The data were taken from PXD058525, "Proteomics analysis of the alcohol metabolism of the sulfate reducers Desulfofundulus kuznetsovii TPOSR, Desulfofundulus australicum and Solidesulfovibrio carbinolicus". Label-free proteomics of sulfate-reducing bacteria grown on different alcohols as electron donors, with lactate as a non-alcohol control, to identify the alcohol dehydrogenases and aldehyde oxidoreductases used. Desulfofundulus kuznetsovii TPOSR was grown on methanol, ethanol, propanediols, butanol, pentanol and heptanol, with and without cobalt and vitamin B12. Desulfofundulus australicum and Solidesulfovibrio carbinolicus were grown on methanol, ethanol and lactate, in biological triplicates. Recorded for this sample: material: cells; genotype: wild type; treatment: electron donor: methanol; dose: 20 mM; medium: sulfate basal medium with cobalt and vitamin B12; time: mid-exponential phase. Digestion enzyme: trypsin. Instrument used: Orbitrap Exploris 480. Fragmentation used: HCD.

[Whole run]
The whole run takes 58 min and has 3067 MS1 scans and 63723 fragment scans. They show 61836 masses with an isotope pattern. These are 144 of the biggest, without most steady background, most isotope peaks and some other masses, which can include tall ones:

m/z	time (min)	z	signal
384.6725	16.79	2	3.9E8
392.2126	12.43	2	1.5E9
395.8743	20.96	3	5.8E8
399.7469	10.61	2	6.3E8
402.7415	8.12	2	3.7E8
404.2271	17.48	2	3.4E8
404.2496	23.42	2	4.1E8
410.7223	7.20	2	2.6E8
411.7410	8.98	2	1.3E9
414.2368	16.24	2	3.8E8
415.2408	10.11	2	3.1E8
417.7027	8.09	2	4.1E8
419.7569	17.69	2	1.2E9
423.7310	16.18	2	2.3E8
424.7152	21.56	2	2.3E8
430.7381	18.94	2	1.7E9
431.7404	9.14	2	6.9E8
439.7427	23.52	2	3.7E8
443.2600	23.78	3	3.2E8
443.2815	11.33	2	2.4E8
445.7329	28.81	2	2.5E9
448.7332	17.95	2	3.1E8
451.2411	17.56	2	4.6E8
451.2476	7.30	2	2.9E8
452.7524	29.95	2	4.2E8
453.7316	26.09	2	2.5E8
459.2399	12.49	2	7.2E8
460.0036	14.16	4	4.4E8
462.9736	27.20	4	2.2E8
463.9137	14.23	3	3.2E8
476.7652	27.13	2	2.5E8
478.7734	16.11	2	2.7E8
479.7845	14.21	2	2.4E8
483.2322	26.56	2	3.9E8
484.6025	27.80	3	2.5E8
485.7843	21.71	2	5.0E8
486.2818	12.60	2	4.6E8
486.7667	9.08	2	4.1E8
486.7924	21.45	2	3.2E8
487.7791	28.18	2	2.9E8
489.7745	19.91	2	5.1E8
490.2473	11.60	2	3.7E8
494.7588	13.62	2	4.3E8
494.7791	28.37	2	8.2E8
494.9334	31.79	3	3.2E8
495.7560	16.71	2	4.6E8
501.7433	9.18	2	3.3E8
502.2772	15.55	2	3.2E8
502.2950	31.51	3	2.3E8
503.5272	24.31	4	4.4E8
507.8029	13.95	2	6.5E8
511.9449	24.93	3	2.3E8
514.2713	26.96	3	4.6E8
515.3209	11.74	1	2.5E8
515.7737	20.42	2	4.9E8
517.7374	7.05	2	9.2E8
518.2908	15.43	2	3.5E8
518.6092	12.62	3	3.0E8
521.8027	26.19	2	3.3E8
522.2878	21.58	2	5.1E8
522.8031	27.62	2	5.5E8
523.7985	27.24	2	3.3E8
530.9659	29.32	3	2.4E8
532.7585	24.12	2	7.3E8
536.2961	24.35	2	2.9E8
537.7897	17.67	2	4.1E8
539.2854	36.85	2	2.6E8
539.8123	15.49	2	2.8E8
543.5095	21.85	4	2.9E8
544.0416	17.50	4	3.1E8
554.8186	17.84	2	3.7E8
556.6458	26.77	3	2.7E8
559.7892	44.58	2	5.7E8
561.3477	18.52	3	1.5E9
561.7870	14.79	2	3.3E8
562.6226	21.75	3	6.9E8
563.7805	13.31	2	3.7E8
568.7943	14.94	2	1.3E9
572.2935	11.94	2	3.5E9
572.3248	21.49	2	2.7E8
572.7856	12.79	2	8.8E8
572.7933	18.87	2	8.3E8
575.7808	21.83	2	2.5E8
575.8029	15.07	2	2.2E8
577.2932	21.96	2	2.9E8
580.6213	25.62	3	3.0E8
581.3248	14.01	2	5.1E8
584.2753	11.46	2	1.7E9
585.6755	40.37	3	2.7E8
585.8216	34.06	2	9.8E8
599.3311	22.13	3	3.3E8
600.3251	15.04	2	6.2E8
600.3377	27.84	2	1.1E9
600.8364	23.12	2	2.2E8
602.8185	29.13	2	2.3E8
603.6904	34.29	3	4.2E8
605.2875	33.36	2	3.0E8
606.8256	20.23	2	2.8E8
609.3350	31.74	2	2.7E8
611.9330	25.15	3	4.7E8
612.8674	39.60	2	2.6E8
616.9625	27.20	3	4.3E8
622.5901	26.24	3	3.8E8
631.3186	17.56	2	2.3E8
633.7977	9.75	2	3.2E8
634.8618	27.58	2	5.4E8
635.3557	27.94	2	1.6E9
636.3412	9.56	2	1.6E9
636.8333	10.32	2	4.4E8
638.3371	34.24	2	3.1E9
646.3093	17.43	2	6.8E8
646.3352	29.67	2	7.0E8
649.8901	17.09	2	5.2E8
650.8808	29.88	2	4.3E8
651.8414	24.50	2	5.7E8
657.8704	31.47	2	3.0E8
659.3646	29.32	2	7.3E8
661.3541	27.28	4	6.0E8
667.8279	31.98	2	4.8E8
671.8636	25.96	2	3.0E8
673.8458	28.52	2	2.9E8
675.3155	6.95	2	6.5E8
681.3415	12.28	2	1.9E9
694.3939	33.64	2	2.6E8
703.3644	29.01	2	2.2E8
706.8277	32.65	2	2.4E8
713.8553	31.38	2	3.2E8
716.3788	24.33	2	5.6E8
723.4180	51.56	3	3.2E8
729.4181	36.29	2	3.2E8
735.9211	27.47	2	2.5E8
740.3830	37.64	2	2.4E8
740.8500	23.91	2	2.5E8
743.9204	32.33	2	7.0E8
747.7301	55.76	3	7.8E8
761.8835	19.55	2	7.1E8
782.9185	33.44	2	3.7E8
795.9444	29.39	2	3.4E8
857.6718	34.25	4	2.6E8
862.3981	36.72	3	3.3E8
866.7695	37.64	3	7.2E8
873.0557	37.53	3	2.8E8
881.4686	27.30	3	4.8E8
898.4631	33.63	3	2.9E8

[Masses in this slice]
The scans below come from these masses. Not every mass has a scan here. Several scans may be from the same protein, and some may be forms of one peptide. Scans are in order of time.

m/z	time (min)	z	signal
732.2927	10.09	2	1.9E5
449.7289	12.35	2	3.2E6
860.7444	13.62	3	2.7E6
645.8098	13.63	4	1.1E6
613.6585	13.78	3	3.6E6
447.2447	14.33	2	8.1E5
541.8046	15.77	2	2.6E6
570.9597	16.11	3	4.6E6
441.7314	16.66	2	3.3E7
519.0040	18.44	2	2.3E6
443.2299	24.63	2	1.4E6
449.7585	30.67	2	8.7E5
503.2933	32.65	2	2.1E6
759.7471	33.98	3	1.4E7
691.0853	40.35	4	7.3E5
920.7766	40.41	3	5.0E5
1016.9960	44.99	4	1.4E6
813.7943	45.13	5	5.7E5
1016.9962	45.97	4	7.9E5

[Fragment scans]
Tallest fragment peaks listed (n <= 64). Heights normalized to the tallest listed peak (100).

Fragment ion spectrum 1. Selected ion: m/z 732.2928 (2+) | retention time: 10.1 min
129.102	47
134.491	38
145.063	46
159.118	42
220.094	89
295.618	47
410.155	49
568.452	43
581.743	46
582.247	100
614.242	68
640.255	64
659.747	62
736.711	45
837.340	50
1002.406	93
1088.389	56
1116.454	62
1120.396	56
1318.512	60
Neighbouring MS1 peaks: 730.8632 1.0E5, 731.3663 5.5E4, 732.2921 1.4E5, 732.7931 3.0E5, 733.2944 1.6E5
Match: none found

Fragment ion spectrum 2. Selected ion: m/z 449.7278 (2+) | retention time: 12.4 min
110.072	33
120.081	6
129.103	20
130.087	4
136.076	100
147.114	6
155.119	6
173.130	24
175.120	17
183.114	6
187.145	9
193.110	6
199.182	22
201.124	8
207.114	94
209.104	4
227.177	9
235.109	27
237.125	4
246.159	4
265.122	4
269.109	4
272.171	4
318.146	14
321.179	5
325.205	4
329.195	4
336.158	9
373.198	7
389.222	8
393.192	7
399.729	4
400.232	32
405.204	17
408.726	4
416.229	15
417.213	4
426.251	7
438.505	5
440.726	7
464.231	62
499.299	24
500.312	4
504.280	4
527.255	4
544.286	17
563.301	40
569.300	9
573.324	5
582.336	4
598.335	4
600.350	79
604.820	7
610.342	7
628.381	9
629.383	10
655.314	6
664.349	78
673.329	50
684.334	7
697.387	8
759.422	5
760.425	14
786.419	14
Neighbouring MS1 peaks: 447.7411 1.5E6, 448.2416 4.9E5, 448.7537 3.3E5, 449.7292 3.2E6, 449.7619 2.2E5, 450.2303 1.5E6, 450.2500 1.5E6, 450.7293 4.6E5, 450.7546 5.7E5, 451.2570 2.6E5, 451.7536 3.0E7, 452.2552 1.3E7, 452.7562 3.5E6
Match: AYTVAM[Oxidation]AR
Confidence: 99%
Peak identities:
mz,ion
175.120,y1+ +R
246.159,y2+ +A
393.192,y3+ +M[Oxidation]
464.231,y4+ +A
563.301,y5+ +V
664.349,y6+ +T
235.109,b2+ +AY
336.158,b3+ +T
329.195,y3-CH4SO+
400.232,y4-CH4SO+
499.299,y5-CH4SO+
600.350,y6-CH4SO+
405.204,y7-H2O++
318.146,b3-H2O+
417.213,b4-H2O+
207.114,a2+
440.726,precursor-H2O++
173.130,int. TV-CO
183.114,int. TV-H2O
201.124,int. TV
237.125,int. YT-CO
265.122,int. YT
136.076,imm(Y)

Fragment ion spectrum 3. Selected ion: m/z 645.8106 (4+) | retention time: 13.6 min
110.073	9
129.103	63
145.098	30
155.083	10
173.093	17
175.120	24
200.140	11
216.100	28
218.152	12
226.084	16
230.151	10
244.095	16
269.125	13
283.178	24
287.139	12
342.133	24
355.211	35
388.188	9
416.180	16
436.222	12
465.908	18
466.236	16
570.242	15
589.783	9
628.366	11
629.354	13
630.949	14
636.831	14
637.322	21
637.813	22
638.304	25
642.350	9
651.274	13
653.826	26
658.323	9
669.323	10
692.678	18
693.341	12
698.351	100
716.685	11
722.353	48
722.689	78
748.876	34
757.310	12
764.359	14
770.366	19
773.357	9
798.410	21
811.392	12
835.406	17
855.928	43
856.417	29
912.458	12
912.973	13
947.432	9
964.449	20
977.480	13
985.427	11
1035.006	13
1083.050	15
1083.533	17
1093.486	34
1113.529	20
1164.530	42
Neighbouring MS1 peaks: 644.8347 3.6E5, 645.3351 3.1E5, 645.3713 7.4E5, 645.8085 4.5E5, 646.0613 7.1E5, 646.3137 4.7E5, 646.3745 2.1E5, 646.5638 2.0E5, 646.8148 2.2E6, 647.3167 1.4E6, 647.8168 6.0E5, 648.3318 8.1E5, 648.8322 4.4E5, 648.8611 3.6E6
Match: ATNEPDEIDVTPGKPKDDSTDHKA
Confidence: 99%
Peak identities:
mz,ion
218.152,y2+ +KA
355.211,y3+ +H
658.323,y6+ +STD
773.357,y7+ +D
1113.529,y10+ +PKD
698.351,y13++ +PGK
465.908,y13+++
748.876,y14++ +T
798.410,y15++ +V
855.928,y16++ +D
912.458,y17++ +I
1083.050,y20++ +PDE
722.353,y20+++
173.093,b2+ +AT
287.139,b3+ +N
416.180,b4+ +E
757.310,b7+ +PDE
985.427,b9+ +ID
200.140,y2-H2O+
155.083,b2-H2O+
269.125,b3-H2O+
145.098,a2+
388.188,a4+
283.178,int. PGK
342.133,int. EPD
570.242,int. PDEID
110.073,imm(H)
722.689,y20+++ 13C

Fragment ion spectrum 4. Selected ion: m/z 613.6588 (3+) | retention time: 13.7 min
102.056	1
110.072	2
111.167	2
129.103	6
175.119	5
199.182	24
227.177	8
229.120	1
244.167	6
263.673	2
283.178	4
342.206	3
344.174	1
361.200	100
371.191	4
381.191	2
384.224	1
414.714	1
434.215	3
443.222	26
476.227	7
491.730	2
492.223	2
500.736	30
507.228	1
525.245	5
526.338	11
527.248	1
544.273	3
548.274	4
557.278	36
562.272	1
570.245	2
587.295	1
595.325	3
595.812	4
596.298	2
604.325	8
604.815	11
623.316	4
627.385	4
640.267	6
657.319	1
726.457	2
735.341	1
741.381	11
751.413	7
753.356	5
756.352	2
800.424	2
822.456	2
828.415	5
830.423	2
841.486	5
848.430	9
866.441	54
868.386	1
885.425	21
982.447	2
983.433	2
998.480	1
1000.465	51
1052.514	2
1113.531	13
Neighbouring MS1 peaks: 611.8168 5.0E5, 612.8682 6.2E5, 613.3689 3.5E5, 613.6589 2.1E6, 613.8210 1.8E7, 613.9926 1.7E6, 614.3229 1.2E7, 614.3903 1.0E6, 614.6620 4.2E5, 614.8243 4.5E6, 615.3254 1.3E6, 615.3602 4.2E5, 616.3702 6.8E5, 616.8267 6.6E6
Match: KATNEPDEIDVTPGKPK
Confidence: 90%
Peak identities:
mz,ion
244.167,y2+ +PK
526.338,y5+ +PGK
263.673,y5++
627.385,y6+ +T
726.457,y7+ +V
841.486,y8+ +D
544.273,b5+
756.352,b7+ +PD
998.480,b9+ +EI
1113.531,b10+ +D
657.319,b12++ +VT
129.103,y1-H2O+
283.178,b3-H2O+
527.248,b5-NH3+
623.316,b6-H2O+
868.386,b8-NH3+
102.056,imm(E)
Probable co-eluting peptide: ILDGSHKDWR (2+), giving y1+ 175.119, b2+ 227.177, b3+ 342.206, y2+ 361.200, y3+ 476.227, y4+ 604.325, y5+ 741.381, b7+ 751.413, y6+ 828.415, b8+ 866.441, y8+ 1000.465

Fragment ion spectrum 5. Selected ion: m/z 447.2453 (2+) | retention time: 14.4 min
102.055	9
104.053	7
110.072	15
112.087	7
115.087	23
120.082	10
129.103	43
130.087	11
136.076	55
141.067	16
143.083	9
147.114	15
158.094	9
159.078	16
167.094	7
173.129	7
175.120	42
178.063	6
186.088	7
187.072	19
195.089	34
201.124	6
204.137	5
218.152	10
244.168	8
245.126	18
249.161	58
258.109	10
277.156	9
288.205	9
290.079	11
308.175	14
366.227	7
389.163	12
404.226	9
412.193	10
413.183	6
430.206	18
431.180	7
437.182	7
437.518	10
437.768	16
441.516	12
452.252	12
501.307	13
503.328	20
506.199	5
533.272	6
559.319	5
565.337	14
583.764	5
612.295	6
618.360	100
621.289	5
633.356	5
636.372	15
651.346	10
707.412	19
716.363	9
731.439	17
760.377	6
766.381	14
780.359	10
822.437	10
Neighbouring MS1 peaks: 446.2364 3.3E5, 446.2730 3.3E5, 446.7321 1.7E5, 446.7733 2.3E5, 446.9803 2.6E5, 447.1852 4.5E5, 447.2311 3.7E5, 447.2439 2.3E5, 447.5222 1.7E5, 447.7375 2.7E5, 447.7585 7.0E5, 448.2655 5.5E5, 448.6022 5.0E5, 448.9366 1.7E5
Match: ADAALYAAK
Confidence: 99%
Peak identities:
mz,ion
147.114,y1+ +K
218.152,y2+ +A
452.252,y4+ +YA
565.337,y5+ +L
636.372,y6+ +A
707.412,y7+ +A
822.437,y8+ +D
187.072,b2+ +AD
258.109,b3+ +A
129.103,y1-H2O+
130.087,y1-NH3+
201.124,y2-NH3+
159.078,a2+
136.076,imm(Y)

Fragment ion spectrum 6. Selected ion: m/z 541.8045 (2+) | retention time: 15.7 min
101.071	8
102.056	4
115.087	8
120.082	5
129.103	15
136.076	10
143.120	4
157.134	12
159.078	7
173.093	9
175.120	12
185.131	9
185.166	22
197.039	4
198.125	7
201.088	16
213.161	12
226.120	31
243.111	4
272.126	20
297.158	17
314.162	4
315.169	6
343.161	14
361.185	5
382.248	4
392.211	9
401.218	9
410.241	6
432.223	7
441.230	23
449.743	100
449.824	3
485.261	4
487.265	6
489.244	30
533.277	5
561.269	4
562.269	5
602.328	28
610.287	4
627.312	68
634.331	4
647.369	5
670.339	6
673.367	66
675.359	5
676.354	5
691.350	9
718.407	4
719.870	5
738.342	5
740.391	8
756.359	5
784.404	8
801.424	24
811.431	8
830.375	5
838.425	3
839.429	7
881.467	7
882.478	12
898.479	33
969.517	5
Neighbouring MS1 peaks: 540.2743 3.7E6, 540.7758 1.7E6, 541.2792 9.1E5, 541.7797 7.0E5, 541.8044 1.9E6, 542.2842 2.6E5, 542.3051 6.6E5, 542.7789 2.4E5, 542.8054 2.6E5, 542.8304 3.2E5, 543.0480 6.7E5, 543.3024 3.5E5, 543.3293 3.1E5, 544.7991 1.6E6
Match: IAPQALGAGER
Confidence: 99%
Peak identities:
mz,ion
175.120,y1+ +R
361.185,y3+ +GE
432.223,y4+ +A
489.244,y5+ +G
602.328,y6+ +L
673.367,y7+ +A
801.424,y8+ +Q
401.218,y8++
898.479,y9+ +P
449.743,y9++
969.517,y10+ +A
485.261,y10++
185.131,b2+ +IA
410.241,b4+ +PQ
784.404,y8-NH3+
392.211,y8-H2O++
441.230,y9-NH3++
157.134,a2+
382.248,a4+
198.125,int. PQ-CO
226.120,int. PQ
297.158,int. APQ
101.071,imm(Q)
102.056,imm(E)
Probable co-eluting peptide: AEAAIPEPER (2+), giving b2+ 201.088, b3+ 272.126, b4+ 343.161, y5+ 627.312, y7+ 811.431, y8+ 882.478

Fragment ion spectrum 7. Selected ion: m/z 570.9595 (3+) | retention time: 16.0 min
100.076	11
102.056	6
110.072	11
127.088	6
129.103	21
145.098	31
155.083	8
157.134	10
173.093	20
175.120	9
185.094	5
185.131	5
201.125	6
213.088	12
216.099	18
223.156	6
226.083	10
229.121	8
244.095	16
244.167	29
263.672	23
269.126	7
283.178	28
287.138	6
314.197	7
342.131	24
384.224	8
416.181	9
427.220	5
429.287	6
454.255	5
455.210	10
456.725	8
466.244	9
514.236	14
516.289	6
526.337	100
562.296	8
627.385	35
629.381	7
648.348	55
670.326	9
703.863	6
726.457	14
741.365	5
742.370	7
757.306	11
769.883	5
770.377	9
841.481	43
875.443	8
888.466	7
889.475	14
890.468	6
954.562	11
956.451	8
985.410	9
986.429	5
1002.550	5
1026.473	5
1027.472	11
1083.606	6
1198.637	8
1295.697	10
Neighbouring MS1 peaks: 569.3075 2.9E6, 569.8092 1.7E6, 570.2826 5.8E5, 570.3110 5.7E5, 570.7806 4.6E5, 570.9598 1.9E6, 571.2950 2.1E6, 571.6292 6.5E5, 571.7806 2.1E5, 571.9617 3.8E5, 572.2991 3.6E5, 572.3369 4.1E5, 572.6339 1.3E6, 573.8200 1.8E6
Against scan 4, this peptide measures about 128.10 Da lighter. The peaks in common include scan 4's y2+, y5+, y5++, y6+, y7+ and y8+. Moved by the same mass: that scan's b5+ to 416.181 (b4+ here).
Match: ATNEPDEIDVTPGKPK
Confidence: 99%
Peak identities:
mz,ion
244.167,y2+ +PK
429.287,y4+ +GK
526.337,y5+ +P
263.672,y5++
627.385,y6+ +T
314.197,y6++
726.457,y7+ +V
841.481,y8+ +D
954.562,y9+ +I
1083.606,y10+ +E
1198.637,y11+ +D
1295.697,y12+ +P
648.348,y12++
769.883,y14++ +NE
173.093,b2+ +AT
287.138,b3+ +N
416.181,b4+ +E
757.306,b7+ +PDE
985.410,b9+ +ID
129.103,y1-H2O+
703.863,y13-H2O++
155.083,b2-H2O+
269.126,b3-H2O+
145.098,a2+
185.094,int. PD-CO
201.125,int. VT
213.088,int. PD
216.099,int. TN
226.083,int. NE-H2O
229.121,int. ID
244.095,int. NE
283.178,int. PGK
342.131,int. EPD
384.224,int. TPGK
102.056,imm(E)

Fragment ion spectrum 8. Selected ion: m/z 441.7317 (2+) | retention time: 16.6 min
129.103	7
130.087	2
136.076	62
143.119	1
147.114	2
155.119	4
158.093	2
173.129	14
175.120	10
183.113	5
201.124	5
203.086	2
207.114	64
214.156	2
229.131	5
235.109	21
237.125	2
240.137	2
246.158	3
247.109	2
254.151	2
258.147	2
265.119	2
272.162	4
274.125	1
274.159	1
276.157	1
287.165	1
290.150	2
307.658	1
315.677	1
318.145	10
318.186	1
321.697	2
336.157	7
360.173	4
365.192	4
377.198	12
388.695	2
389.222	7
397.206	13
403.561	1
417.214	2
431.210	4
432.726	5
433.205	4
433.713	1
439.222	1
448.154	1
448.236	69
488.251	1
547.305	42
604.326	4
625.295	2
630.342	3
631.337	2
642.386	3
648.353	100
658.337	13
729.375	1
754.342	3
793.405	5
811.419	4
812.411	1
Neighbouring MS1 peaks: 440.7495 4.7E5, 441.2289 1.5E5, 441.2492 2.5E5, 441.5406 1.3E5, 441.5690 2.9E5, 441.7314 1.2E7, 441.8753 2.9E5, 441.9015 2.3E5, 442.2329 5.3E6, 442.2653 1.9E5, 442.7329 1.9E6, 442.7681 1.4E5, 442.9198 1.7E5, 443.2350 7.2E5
Compared with scan 2, this peptide measures about 15.99 Da lighter. Recurring here: scan 2's b2+, b3+, y1+ and y2+. Moved by the same mass: scan 2's y3+ to 377.198, y4+ to 448.236, y5+ to 547.305, y6+ to 648.353.
Match: AYTVAMAR
Confidence: 99%
Peak identities:
mz,ion
175.120,y1+ +R
246.158,y2+ +A
377.198,y3+ +M
448.236,y4+ +A
547.305,y5+ +V
274.159,y5++
648.353,y6+ +T
811.419,y7+ +Y
235.109,b2+ +AY
336.157,b3+ +T
158.093,y1-NH3+
229.131,y2-NH3+
360.173,y3-NH3+
431.210,y4-NH3+
630.342,y6-H2O+
315.677,y6-H2O++
793.405,y7-H2O+
397.206,y7-H2O++
318.145,b3-H2O+
417.214,b4-H2O+
488.251,b5-H2O+
207.114,a2+
432.726,precursor-H2O++
173.129,int. TV-CO
183.113,int. TV-H2O
201.124,int. TV
203.086,int. AM
237.125,int. YT-CO
247.109,int. YT-H2O
254.151,int. TVA-H2O
265.119,int. YT
272.162,int. TVA
274.125,int. AMA
136.076,imm(Y)

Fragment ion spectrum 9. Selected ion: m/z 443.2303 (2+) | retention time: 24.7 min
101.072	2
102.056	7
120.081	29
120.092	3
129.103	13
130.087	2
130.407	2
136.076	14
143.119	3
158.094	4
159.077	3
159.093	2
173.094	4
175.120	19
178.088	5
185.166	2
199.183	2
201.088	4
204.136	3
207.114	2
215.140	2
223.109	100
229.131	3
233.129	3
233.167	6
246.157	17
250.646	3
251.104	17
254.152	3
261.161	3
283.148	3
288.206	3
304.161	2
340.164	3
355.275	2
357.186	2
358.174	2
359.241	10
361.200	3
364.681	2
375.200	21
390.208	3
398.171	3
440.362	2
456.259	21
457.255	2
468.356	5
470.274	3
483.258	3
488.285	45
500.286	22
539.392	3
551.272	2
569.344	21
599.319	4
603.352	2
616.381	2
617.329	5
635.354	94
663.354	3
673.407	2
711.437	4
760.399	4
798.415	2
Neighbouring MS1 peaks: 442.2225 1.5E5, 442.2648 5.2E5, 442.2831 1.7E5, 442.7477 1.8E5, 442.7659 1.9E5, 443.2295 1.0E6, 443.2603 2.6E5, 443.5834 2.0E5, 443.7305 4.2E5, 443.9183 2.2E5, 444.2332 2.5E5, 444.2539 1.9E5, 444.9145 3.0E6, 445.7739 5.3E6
Match: SYFLEAR
Confidence: 99%
Peak identities:
mz,ion
175.120,y1+ +R
246.157,y2+ +A
375.200,y3+ +E
488.285,y4+ +L
635.354,y5+ +F
798.415,y6+ +Y
251.104,b2+ +SY
398.171,b3+ +F
158.094,y1-NH3+
229.131,y2-NH3+
357.186,y3-H2O+
358.174,y3-NH3+
470.274,y4-H2O+
223.109,a2+
173.094,int. EA-CO
201.088,int. EA
233.167,int. FL-CO
261.161,int. FL
102.056,imm(E)
120.081,imm(F)
136.076,imm(Y)
Probable co-eluting peptide: KLLLAGDEEALR (3+), giving y2+ 288.206, y3+ 359.241, b4+ 468.356, b5+ 539.392, y5+ 617.329

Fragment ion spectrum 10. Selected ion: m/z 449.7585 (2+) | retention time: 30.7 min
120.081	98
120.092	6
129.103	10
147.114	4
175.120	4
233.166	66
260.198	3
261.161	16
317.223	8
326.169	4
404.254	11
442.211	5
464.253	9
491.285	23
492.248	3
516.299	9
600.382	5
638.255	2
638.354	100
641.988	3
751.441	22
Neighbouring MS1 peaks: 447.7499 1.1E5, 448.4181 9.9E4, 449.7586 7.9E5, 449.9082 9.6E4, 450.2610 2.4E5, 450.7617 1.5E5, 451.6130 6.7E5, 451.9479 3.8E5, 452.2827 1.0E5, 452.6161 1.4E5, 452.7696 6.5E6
Match: FLFSSGLK
Confidence: 99%
Peak identities:
mz,ion
147.114,y1+ +K
260.198,y2+ +L
317.223,y3+ +G
404.254,y4+ +S
491.285,y5+ +S
638.354,y6+ +F
751.441,y7+ +L
261.161,b2+ +FL
129.103,y1-H2O+
233.166,a2+
120.081,imm(F)

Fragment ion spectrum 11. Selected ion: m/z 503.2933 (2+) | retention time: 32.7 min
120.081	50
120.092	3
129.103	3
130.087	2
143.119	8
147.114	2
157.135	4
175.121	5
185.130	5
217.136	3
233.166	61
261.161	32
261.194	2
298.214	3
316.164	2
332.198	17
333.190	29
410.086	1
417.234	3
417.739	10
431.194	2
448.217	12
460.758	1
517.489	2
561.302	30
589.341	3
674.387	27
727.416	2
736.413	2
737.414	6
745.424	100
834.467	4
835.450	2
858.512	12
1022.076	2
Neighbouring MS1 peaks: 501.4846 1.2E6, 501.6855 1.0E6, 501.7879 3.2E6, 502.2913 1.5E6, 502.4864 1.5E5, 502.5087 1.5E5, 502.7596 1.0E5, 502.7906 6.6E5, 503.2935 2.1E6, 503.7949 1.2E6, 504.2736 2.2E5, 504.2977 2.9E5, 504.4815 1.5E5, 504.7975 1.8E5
Match: FLALLDGTR
Confidence: 99%
Peak identities:
mz,ion
175.121,y1+ +R
333.190,y3+ +GT
448.217,y4+ +D
561.302,y5+ +L
674.387,y6+ +L
745.424,y7+ +A
858.512,y8+ +L
261.161,b2+ +FL
332.198,b3+ +A
316.164,y3-NH3+
431.194,y4-NH3+
727.416,y7-H2O+
233.166,a2+
157.135,int. LA-CO
185.130,int. LA
298.214,int. LAL
120.081,imm(F)

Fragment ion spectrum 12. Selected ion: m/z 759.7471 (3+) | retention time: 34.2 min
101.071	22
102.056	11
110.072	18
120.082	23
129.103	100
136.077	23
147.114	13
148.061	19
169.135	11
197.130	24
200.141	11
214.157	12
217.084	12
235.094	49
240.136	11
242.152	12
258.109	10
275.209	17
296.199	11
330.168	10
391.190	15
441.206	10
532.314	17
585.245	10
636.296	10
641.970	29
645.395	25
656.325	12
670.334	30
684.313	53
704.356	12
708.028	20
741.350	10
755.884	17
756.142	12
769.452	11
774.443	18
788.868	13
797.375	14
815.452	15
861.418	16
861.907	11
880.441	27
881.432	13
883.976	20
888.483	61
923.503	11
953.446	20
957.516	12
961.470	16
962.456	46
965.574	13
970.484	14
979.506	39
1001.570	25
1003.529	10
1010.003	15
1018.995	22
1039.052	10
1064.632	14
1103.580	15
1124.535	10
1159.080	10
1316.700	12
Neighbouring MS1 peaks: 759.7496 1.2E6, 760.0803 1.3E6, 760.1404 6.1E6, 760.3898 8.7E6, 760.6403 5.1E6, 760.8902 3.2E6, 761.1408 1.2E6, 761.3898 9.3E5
Match: GFHENVPVVPVVIEKAEVVSE
Confidence: 90%
Peak identities:
mz,ion
148.061,y1+ +E
235.094,y2+ +S
1003.529,y9+
585.245,b5+
684.313,b6+ +V
391.190,b7++ +P
880.441,b8+ +V
979.506,b9+ +V
217.084,y2-H2O+
296.199,int. VPV
102.056,imm(E)
110.072,imm(H)
120.082,imm(F)

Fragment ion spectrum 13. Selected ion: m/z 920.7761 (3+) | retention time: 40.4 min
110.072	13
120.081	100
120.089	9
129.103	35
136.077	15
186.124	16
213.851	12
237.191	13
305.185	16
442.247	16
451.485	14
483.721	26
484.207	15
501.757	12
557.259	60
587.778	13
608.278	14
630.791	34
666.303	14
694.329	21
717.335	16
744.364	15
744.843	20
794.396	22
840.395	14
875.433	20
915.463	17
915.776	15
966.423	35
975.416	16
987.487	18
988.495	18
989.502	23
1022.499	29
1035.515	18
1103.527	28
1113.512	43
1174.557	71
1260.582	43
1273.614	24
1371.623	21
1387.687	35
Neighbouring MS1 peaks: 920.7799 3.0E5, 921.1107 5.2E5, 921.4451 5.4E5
Match: TGDPHSATAQFFINVADNGFLDHTGK
Confidence: 90%
Peak identities:
mz,ion
305.185,y3+ +TGK
442.247,y4+ +H
557.259,y5+ +D
988.495,y9+
1103.527,y10+ +D
1174.557,y11+ +A
587.778,y11++
1273.614,y12+ +V
1387.687,y13+ +N
694.329,y13++
966.423,b10+
483.721,b10++
1113.512,b11+ +F
1260.582,b12+ +F
630.791,b12++
744.364,b14++ +IN
129.103,y1-H2O+
186.124,y2-H2O+
110.072,imm(H)
120.081,imm(F)

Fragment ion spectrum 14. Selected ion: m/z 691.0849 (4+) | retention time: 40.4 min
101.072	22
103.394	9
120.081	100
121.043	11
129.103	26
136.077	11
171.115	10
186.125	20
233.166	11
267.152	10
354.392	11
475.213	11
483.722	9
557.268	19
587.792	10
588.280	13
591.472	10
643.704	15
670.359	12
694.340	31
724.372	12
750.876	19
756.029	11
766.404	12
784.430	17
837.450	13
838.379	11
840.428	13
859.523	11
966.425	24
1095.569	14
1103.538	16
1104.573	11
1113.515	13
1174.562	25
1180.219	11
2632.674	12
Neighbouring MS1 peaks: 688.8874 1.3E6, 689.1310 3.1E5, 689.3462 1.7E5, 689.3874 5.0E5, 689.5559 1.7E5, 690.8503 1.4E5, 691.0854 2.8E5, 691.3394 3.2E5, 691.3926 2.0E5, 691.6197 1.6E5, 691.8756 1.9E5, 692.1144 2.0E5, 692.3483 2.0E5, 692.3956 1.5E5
Match: TGDPHSATAQFFINVADNGFLDHTGK with an M+1 precursor
Confidence: 90%
Peak identities:
mz,ion
557.268,y5+
670.359,y6+ +L
1103.538,y10+
1174.562,y11+ +A
587.792,y11++
694.340,y13++ +NV
750.876,y14++ +I
838.379,b9+
966.425,b10+ +Q
483.722,b10++
1113.515,b11+ +F
129.103,y1-H2O+
186.125,y2-H2O+
475.213,b10-NH3++
171.115,int. VA
101.072,imm(Q)
120.081,imm(F)

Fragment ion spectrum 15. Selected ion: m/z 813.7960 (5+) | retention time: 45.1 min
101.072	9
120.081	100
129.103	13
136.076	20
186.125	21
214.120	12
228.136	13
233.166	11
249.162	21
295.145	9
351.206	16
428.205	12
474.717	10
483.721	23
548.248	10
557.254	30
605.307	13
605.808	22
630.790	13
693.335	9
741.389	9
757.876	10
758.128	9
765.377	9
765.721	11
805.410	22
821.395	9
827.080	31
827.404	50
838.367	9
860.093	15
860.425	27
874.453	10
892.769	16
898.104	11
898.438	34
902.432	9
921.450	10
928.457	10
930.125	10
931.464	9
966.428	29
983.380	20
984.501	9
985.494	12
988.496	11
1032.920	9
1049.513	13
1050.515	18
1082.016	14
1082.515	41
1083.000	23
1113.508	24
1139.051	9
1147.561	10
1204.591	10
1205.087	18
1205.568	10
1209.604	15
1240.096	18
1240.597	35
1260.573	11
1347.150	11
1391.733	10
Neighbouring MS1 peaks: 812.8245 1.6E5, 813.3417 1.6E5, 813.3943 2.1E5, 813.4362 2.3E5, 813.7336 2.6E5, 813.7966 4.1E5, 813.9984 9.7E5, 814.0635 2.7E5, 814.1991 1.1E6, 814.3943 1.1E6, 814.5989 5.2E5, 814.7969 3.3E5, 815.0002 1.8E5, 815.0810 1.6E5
Relative to scan 13, this peptide measures about 1304.64 Da heavier. Recurring here: scan 13's b10+, b10++, b11+, b12+ and b12++. Moved by the same mass, divided by the ion's charge: that scan's y11++ to 1240.096 (y23++ here).
Match: TGDPHSATAQFFINVADNGFLDHTGKNPQGWGYAVFGK
Confidence: 90%
Peak identities:
mz,ion
351.206,y3+ +FGK
741.389,y7+
984.501,y9+ +GW
1209.604,y11+ +PQ
605.307,y11++
805.410,y15++
931.464,y17++ +DH
1204.591,y22++
1240.096,y23++ +A
827.080,y23+++
860.093,y24+++ +V
898.104,y25+++ +N
838.367,b9+
966.428,b10+ +Q
483.721,b10++
1113.508,b11+ +F
557.254,b11++
1260.573,b12+ +F
630.790,b12++
129.103,y1-H2O+
186.125,y2-H2O+
474.717,b10-H2O++
548.248,b11-H2O++
214.120,int. NV
228.136,int. IN
295.145,int. FF
101.072,imm(Q)
120.081,imm(F)
136.076,imm(Y)
860.425,y24+++ 13C
898.438,y25+++ 13C
1205.087,y22++ 13C
1240.597,y23++ 13C

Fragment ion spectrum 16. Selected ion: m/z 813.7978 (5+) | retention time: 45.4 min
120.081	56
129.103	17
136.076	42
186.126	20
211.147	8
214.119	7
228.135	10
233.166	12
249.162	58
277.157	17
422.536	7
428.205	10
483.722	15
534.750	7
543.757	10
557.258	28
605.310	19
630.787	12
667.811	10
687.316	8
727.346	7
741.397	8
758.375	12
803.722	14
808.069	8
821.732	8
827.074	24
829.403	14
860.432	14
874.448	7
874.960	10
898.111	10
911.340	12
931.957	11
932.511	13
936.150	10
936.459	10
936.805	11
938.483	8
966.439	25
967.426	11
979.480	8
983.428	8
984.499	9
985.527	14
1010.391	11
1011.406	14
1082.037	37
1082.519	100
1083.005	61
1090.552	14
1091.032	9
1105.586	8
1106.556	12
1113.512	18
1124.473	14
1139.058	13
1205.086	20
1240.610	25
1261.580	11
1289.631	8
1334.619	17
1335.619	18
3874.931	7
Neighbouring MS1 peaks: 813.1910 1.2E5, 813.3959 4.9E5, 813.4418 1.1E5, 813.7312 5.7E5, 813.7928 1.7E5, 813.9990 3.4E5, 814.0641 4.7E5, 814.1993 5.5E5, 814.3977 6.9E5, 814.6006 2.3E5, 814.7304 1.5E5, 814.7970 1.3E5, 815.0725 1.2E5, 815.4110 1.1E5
Same precursor as scan 15 and at about the same time. The peaks in common include scan 15's b11+, b11++, b12++, y7+, y9+, y11++, y23+++ and y25+++.
Match: TGDPHSATAQFFINVADNGFLDHTGKNPQGWGYAVFGK
Confidence: 90%
Peak identities:
mz,ion
741.397,y7+
984.499,y9+ +GW
605.310,y11++ +PQ
827.074,y23+++
1289.631,y24++ +V
898.111,y25+++ +N
966.439,b10+
483.722,b10++
1113.512,b11+ +F
557.258,b11++
630.787,b12++ +F
687.316,b13++ +I
829.403,b16++ +NVA
129.103,y1-H2O+
186.126,y2-H2O+
979.480,y18-NH3++
120.081,imm(F)
136.076,imm(Y)

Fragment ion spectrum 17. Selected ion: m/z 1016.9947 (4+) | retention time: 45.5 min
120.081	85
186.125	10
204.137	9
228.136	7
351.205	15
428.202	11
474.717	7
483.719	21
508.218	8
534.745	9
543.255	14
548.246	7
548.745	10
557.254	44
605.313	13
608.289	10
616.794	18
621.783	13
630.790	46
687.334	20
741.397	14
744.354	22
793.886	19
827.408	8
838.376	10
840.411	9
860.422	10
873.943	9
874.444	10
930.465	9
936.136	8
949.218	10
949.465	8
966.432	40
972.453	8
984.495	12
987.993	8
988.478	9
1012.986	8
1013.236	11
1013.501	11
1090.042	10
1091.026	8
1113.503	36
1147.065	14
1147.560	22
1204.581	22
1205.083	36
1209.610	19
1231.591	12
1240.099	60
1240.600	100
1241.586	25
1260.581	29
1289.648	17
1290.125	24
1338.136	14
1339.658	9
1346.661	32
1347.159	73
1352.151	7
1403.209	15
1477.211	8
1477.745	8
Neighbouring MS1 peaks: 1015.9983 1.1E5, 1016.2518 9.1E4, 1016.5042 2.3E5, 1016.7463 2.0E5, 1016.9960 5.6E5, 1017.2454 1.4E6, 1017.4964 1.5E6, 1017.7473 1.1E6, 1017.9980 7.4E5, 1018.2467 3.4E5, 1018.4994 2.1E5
The same neutral mass as scan 16, at another charge and at about the same time. Shared peaks include that scan's b10++, b11+, b11++, b12++, y7+, y9+, y11++ and y24++.
Match: TGDPHSATAQFFINVADNGFLDHTGKNPQGWGYAVFGK
Confidence: 99%
Peak identities:
mz,ion
204.137,y2+ +GK
351.205,y3+ +F
741.397,y7+
984.495,y9+ +GW
1209.610,y11+ +PQ
605.313,y11++
873.943,y16++
987.993,y18++ +LD
1090.042,y20++ +GF
1147.065,y21++ +N
1204.581,y22++ +D
1240.099,y23++ +A
1289.648,y24++ +V
1346.661,y25++ +N
1403.209,y26++ +I
508.218,b5+
838.376,b9+
966.432,b10+ +Q
483.719,b10++
1113.503,b11+ +F
557.254,b11++
1260.581,b12+ +F
630.790,b12++
687.334,b13++ +I
744.354,b14++ +N
793.886,b15++ +V
972.453,b19++
1477.211,b28++
186.125,y2-H2O+
1231.591,y23-NH3++
1338.136,y25-NH3++
474.717,b10-H2O++
548.246,b11-H2O++
548.745,b11-NH3++
621.783,b12-H2O++
228.136,int. IN
120.081,imm(F)
874.444,y16++ 13C
1147.560,y21++ 13C
1205.083,y22++ 13C
1240.600,y23++ 13C
1347.159,y25++ 13C

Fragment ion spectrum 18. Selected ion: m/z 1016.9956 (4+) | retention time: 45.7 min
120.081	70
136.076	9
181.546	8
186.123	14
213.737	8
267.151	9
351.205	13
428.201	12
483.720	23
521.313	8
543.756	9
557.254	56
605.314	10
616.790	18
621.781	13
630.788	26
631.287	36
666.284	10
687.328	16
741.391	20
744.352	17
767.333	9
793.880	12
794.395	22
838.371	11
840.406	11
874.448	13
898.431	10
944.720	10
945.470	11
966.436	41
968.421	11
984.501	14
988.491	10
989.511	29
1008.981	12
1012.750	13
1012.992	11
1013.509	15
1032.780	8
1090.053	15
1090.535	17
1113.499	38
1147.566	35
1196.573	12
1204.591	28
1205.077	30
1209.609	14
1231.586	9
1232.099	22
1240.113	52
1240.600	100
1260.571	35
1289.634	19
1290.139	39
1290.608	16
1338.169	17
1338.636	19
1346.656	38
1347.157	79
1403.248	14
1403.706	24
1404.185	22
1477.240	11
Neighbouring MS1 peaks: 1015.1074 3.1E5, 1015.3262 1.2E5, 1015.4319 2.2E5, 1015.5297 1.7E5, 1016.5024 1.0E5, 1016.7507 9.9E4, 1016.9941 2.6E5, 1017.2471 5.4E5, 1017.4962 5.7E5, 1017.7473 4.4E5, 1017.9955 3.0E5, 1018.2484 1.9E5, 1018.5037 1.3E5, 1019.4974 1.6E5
Same neutral mass as scan 16, in a different charge state and at about the same time. The peaks in common include scan 16's b11+, b11++, b12++, b13++, y7+, y9+, y11++ and y24++.
Match: TGDPHSATAQFFINVADNGFLDHTGKNPQGWGYAVFGK
Confidence: 90%
Peak identities:
mz,ion
351.205,y3+ +FGK
521.313,y5+ +AV
741.391,y7+ +GY
984.501,y9+ +GW
1209.609,y11+ +PQ
605.314,y11++
1090.053,y20++
1204.591,y22++ +DN
1240.113,y23++ +A
1289.634,y24++ +V
1346.656,y25++ +N
666.284,b7+
767.333,b8+ +T
838.371,b9+ +A
966.436,b10+ +Q
483.720,b10++
1113.499,b11+ +F
557.254,b11++
1260.571,b12+ +F
630.788,b12++
687.328,b13++ +I
744.352,b14++ +N
793.880,b15++ +V
186.123,y2-H2O+
1231.586,y23-NH3++
621.781,b12-H2O++
1012.750,precursor-NH3++++
120.081,imm(F)
136.076,imm(Y)
631.287,b12++ 13C
1290.139,y24++ 13C
1347.157,y25++ 13C

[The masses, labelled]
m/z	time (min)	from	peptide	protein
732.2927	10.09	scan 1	unknown	-
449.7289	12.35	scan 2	AYTVAM[Oxidation]AR	Peptidyl-prolyl cis-trans isomerase (A0A4P6I0N0)
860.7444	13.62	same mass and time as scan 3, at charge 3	ATNEPDEIDVTPGKPKDDSTDHKA	tatA
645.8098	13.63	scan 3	ATNEPDEIDVTPGKPKDDSTDHKA	tatA
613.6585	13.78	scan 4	KATNEPDEIDVTPGKPK	tatA
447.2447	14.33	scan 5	ADAALYAAK	diguanylate cyclase (A0A4P6HV18)
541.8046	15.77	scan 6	IAPQALGAGER	diguanylate cyclase (A0A4P6HV18)
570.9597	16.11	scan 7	ATNEPDEIDVTPGKPK	tatA
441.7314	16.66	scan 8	AYTVAMAR	Peptidyl-prolyl cis-trans isomerase (A0A4P6I0N0)
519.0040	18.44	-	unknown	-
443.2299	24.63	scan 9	SYFLEAR	diguanylate cyclase (A0A4P6HV18)
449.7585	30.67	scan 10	FLFSSGLK	diguanylate cyclase (A0A4P6HV18)
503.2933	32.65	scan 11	FLALLDGTR	diguanylate cyclase (A0A4P6HV18)
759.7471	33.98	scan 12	GFHENVPVVPVVIEKAEVVSE	Peptidyl-prolyl cis-trans isomerase (A0A4P6I0N0)
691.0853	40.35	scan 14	TGDPHSATAQFFINVADNGFLDHTGK with an M+1 precursor	Peptidyl-prolyl cis-trans isomerase (A0A4P6I0N0)
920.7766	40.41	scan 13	TGDPHSATAQFFINVADNGFLDHTGK	Peptidyl-prolyl cis-trans isomerase (A0A4P6I0N0)
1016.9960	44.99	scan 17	TGDPHSATAQFFINVADNGFLDHTGKNPQGWGYAVFGK	Peptidyl-prolyl cis-trans isomerase (A0A4P6I0N0)
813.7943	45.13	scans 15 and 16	TGDPHSATAQFFINVADNGFLDHTGKNPQGWGYAVFGK	Peptidyl-prolyl cis-trans isomerase (A0A4P6I0N0)
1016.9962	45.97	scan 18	TGDPHSATAQFFINVADNGFLDHTGKNPQGWGYAVFGK	Peptidyl-prolyl cis-trans isomerase (A0A4P6I0N0)

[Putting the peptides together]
- Scans 2, 8, 12, 13, 14, 15, 16, 17 and 18: 4 peptides of Peptidyl-prolyl cis-trans isomerase (C3Y92_08645, A0A4P6I0N0, Solidesulfovibrio carbinolicus). These scans cover residues 117-162 and 182-202 of its 202 residues.
- Scans 3, 4 and 7: 3 peptides of Sec-independent protein translocase protein TatA (tatA, A0A4P6HNK4, Solidesulfovibrio carbinolicus). These scans cover residues 41-65 of its 65 residues.
- Scans 5, 6, 9, 10 and 11: 5 peptides of diguanylate cyclase (C3Y92_19790, A0A4P6HV18, Solidesulfovibrio carbinolicus). These scans cover residues 75-83, 132-138, 226-236, 377-384 and 511-519 of its 529 residues.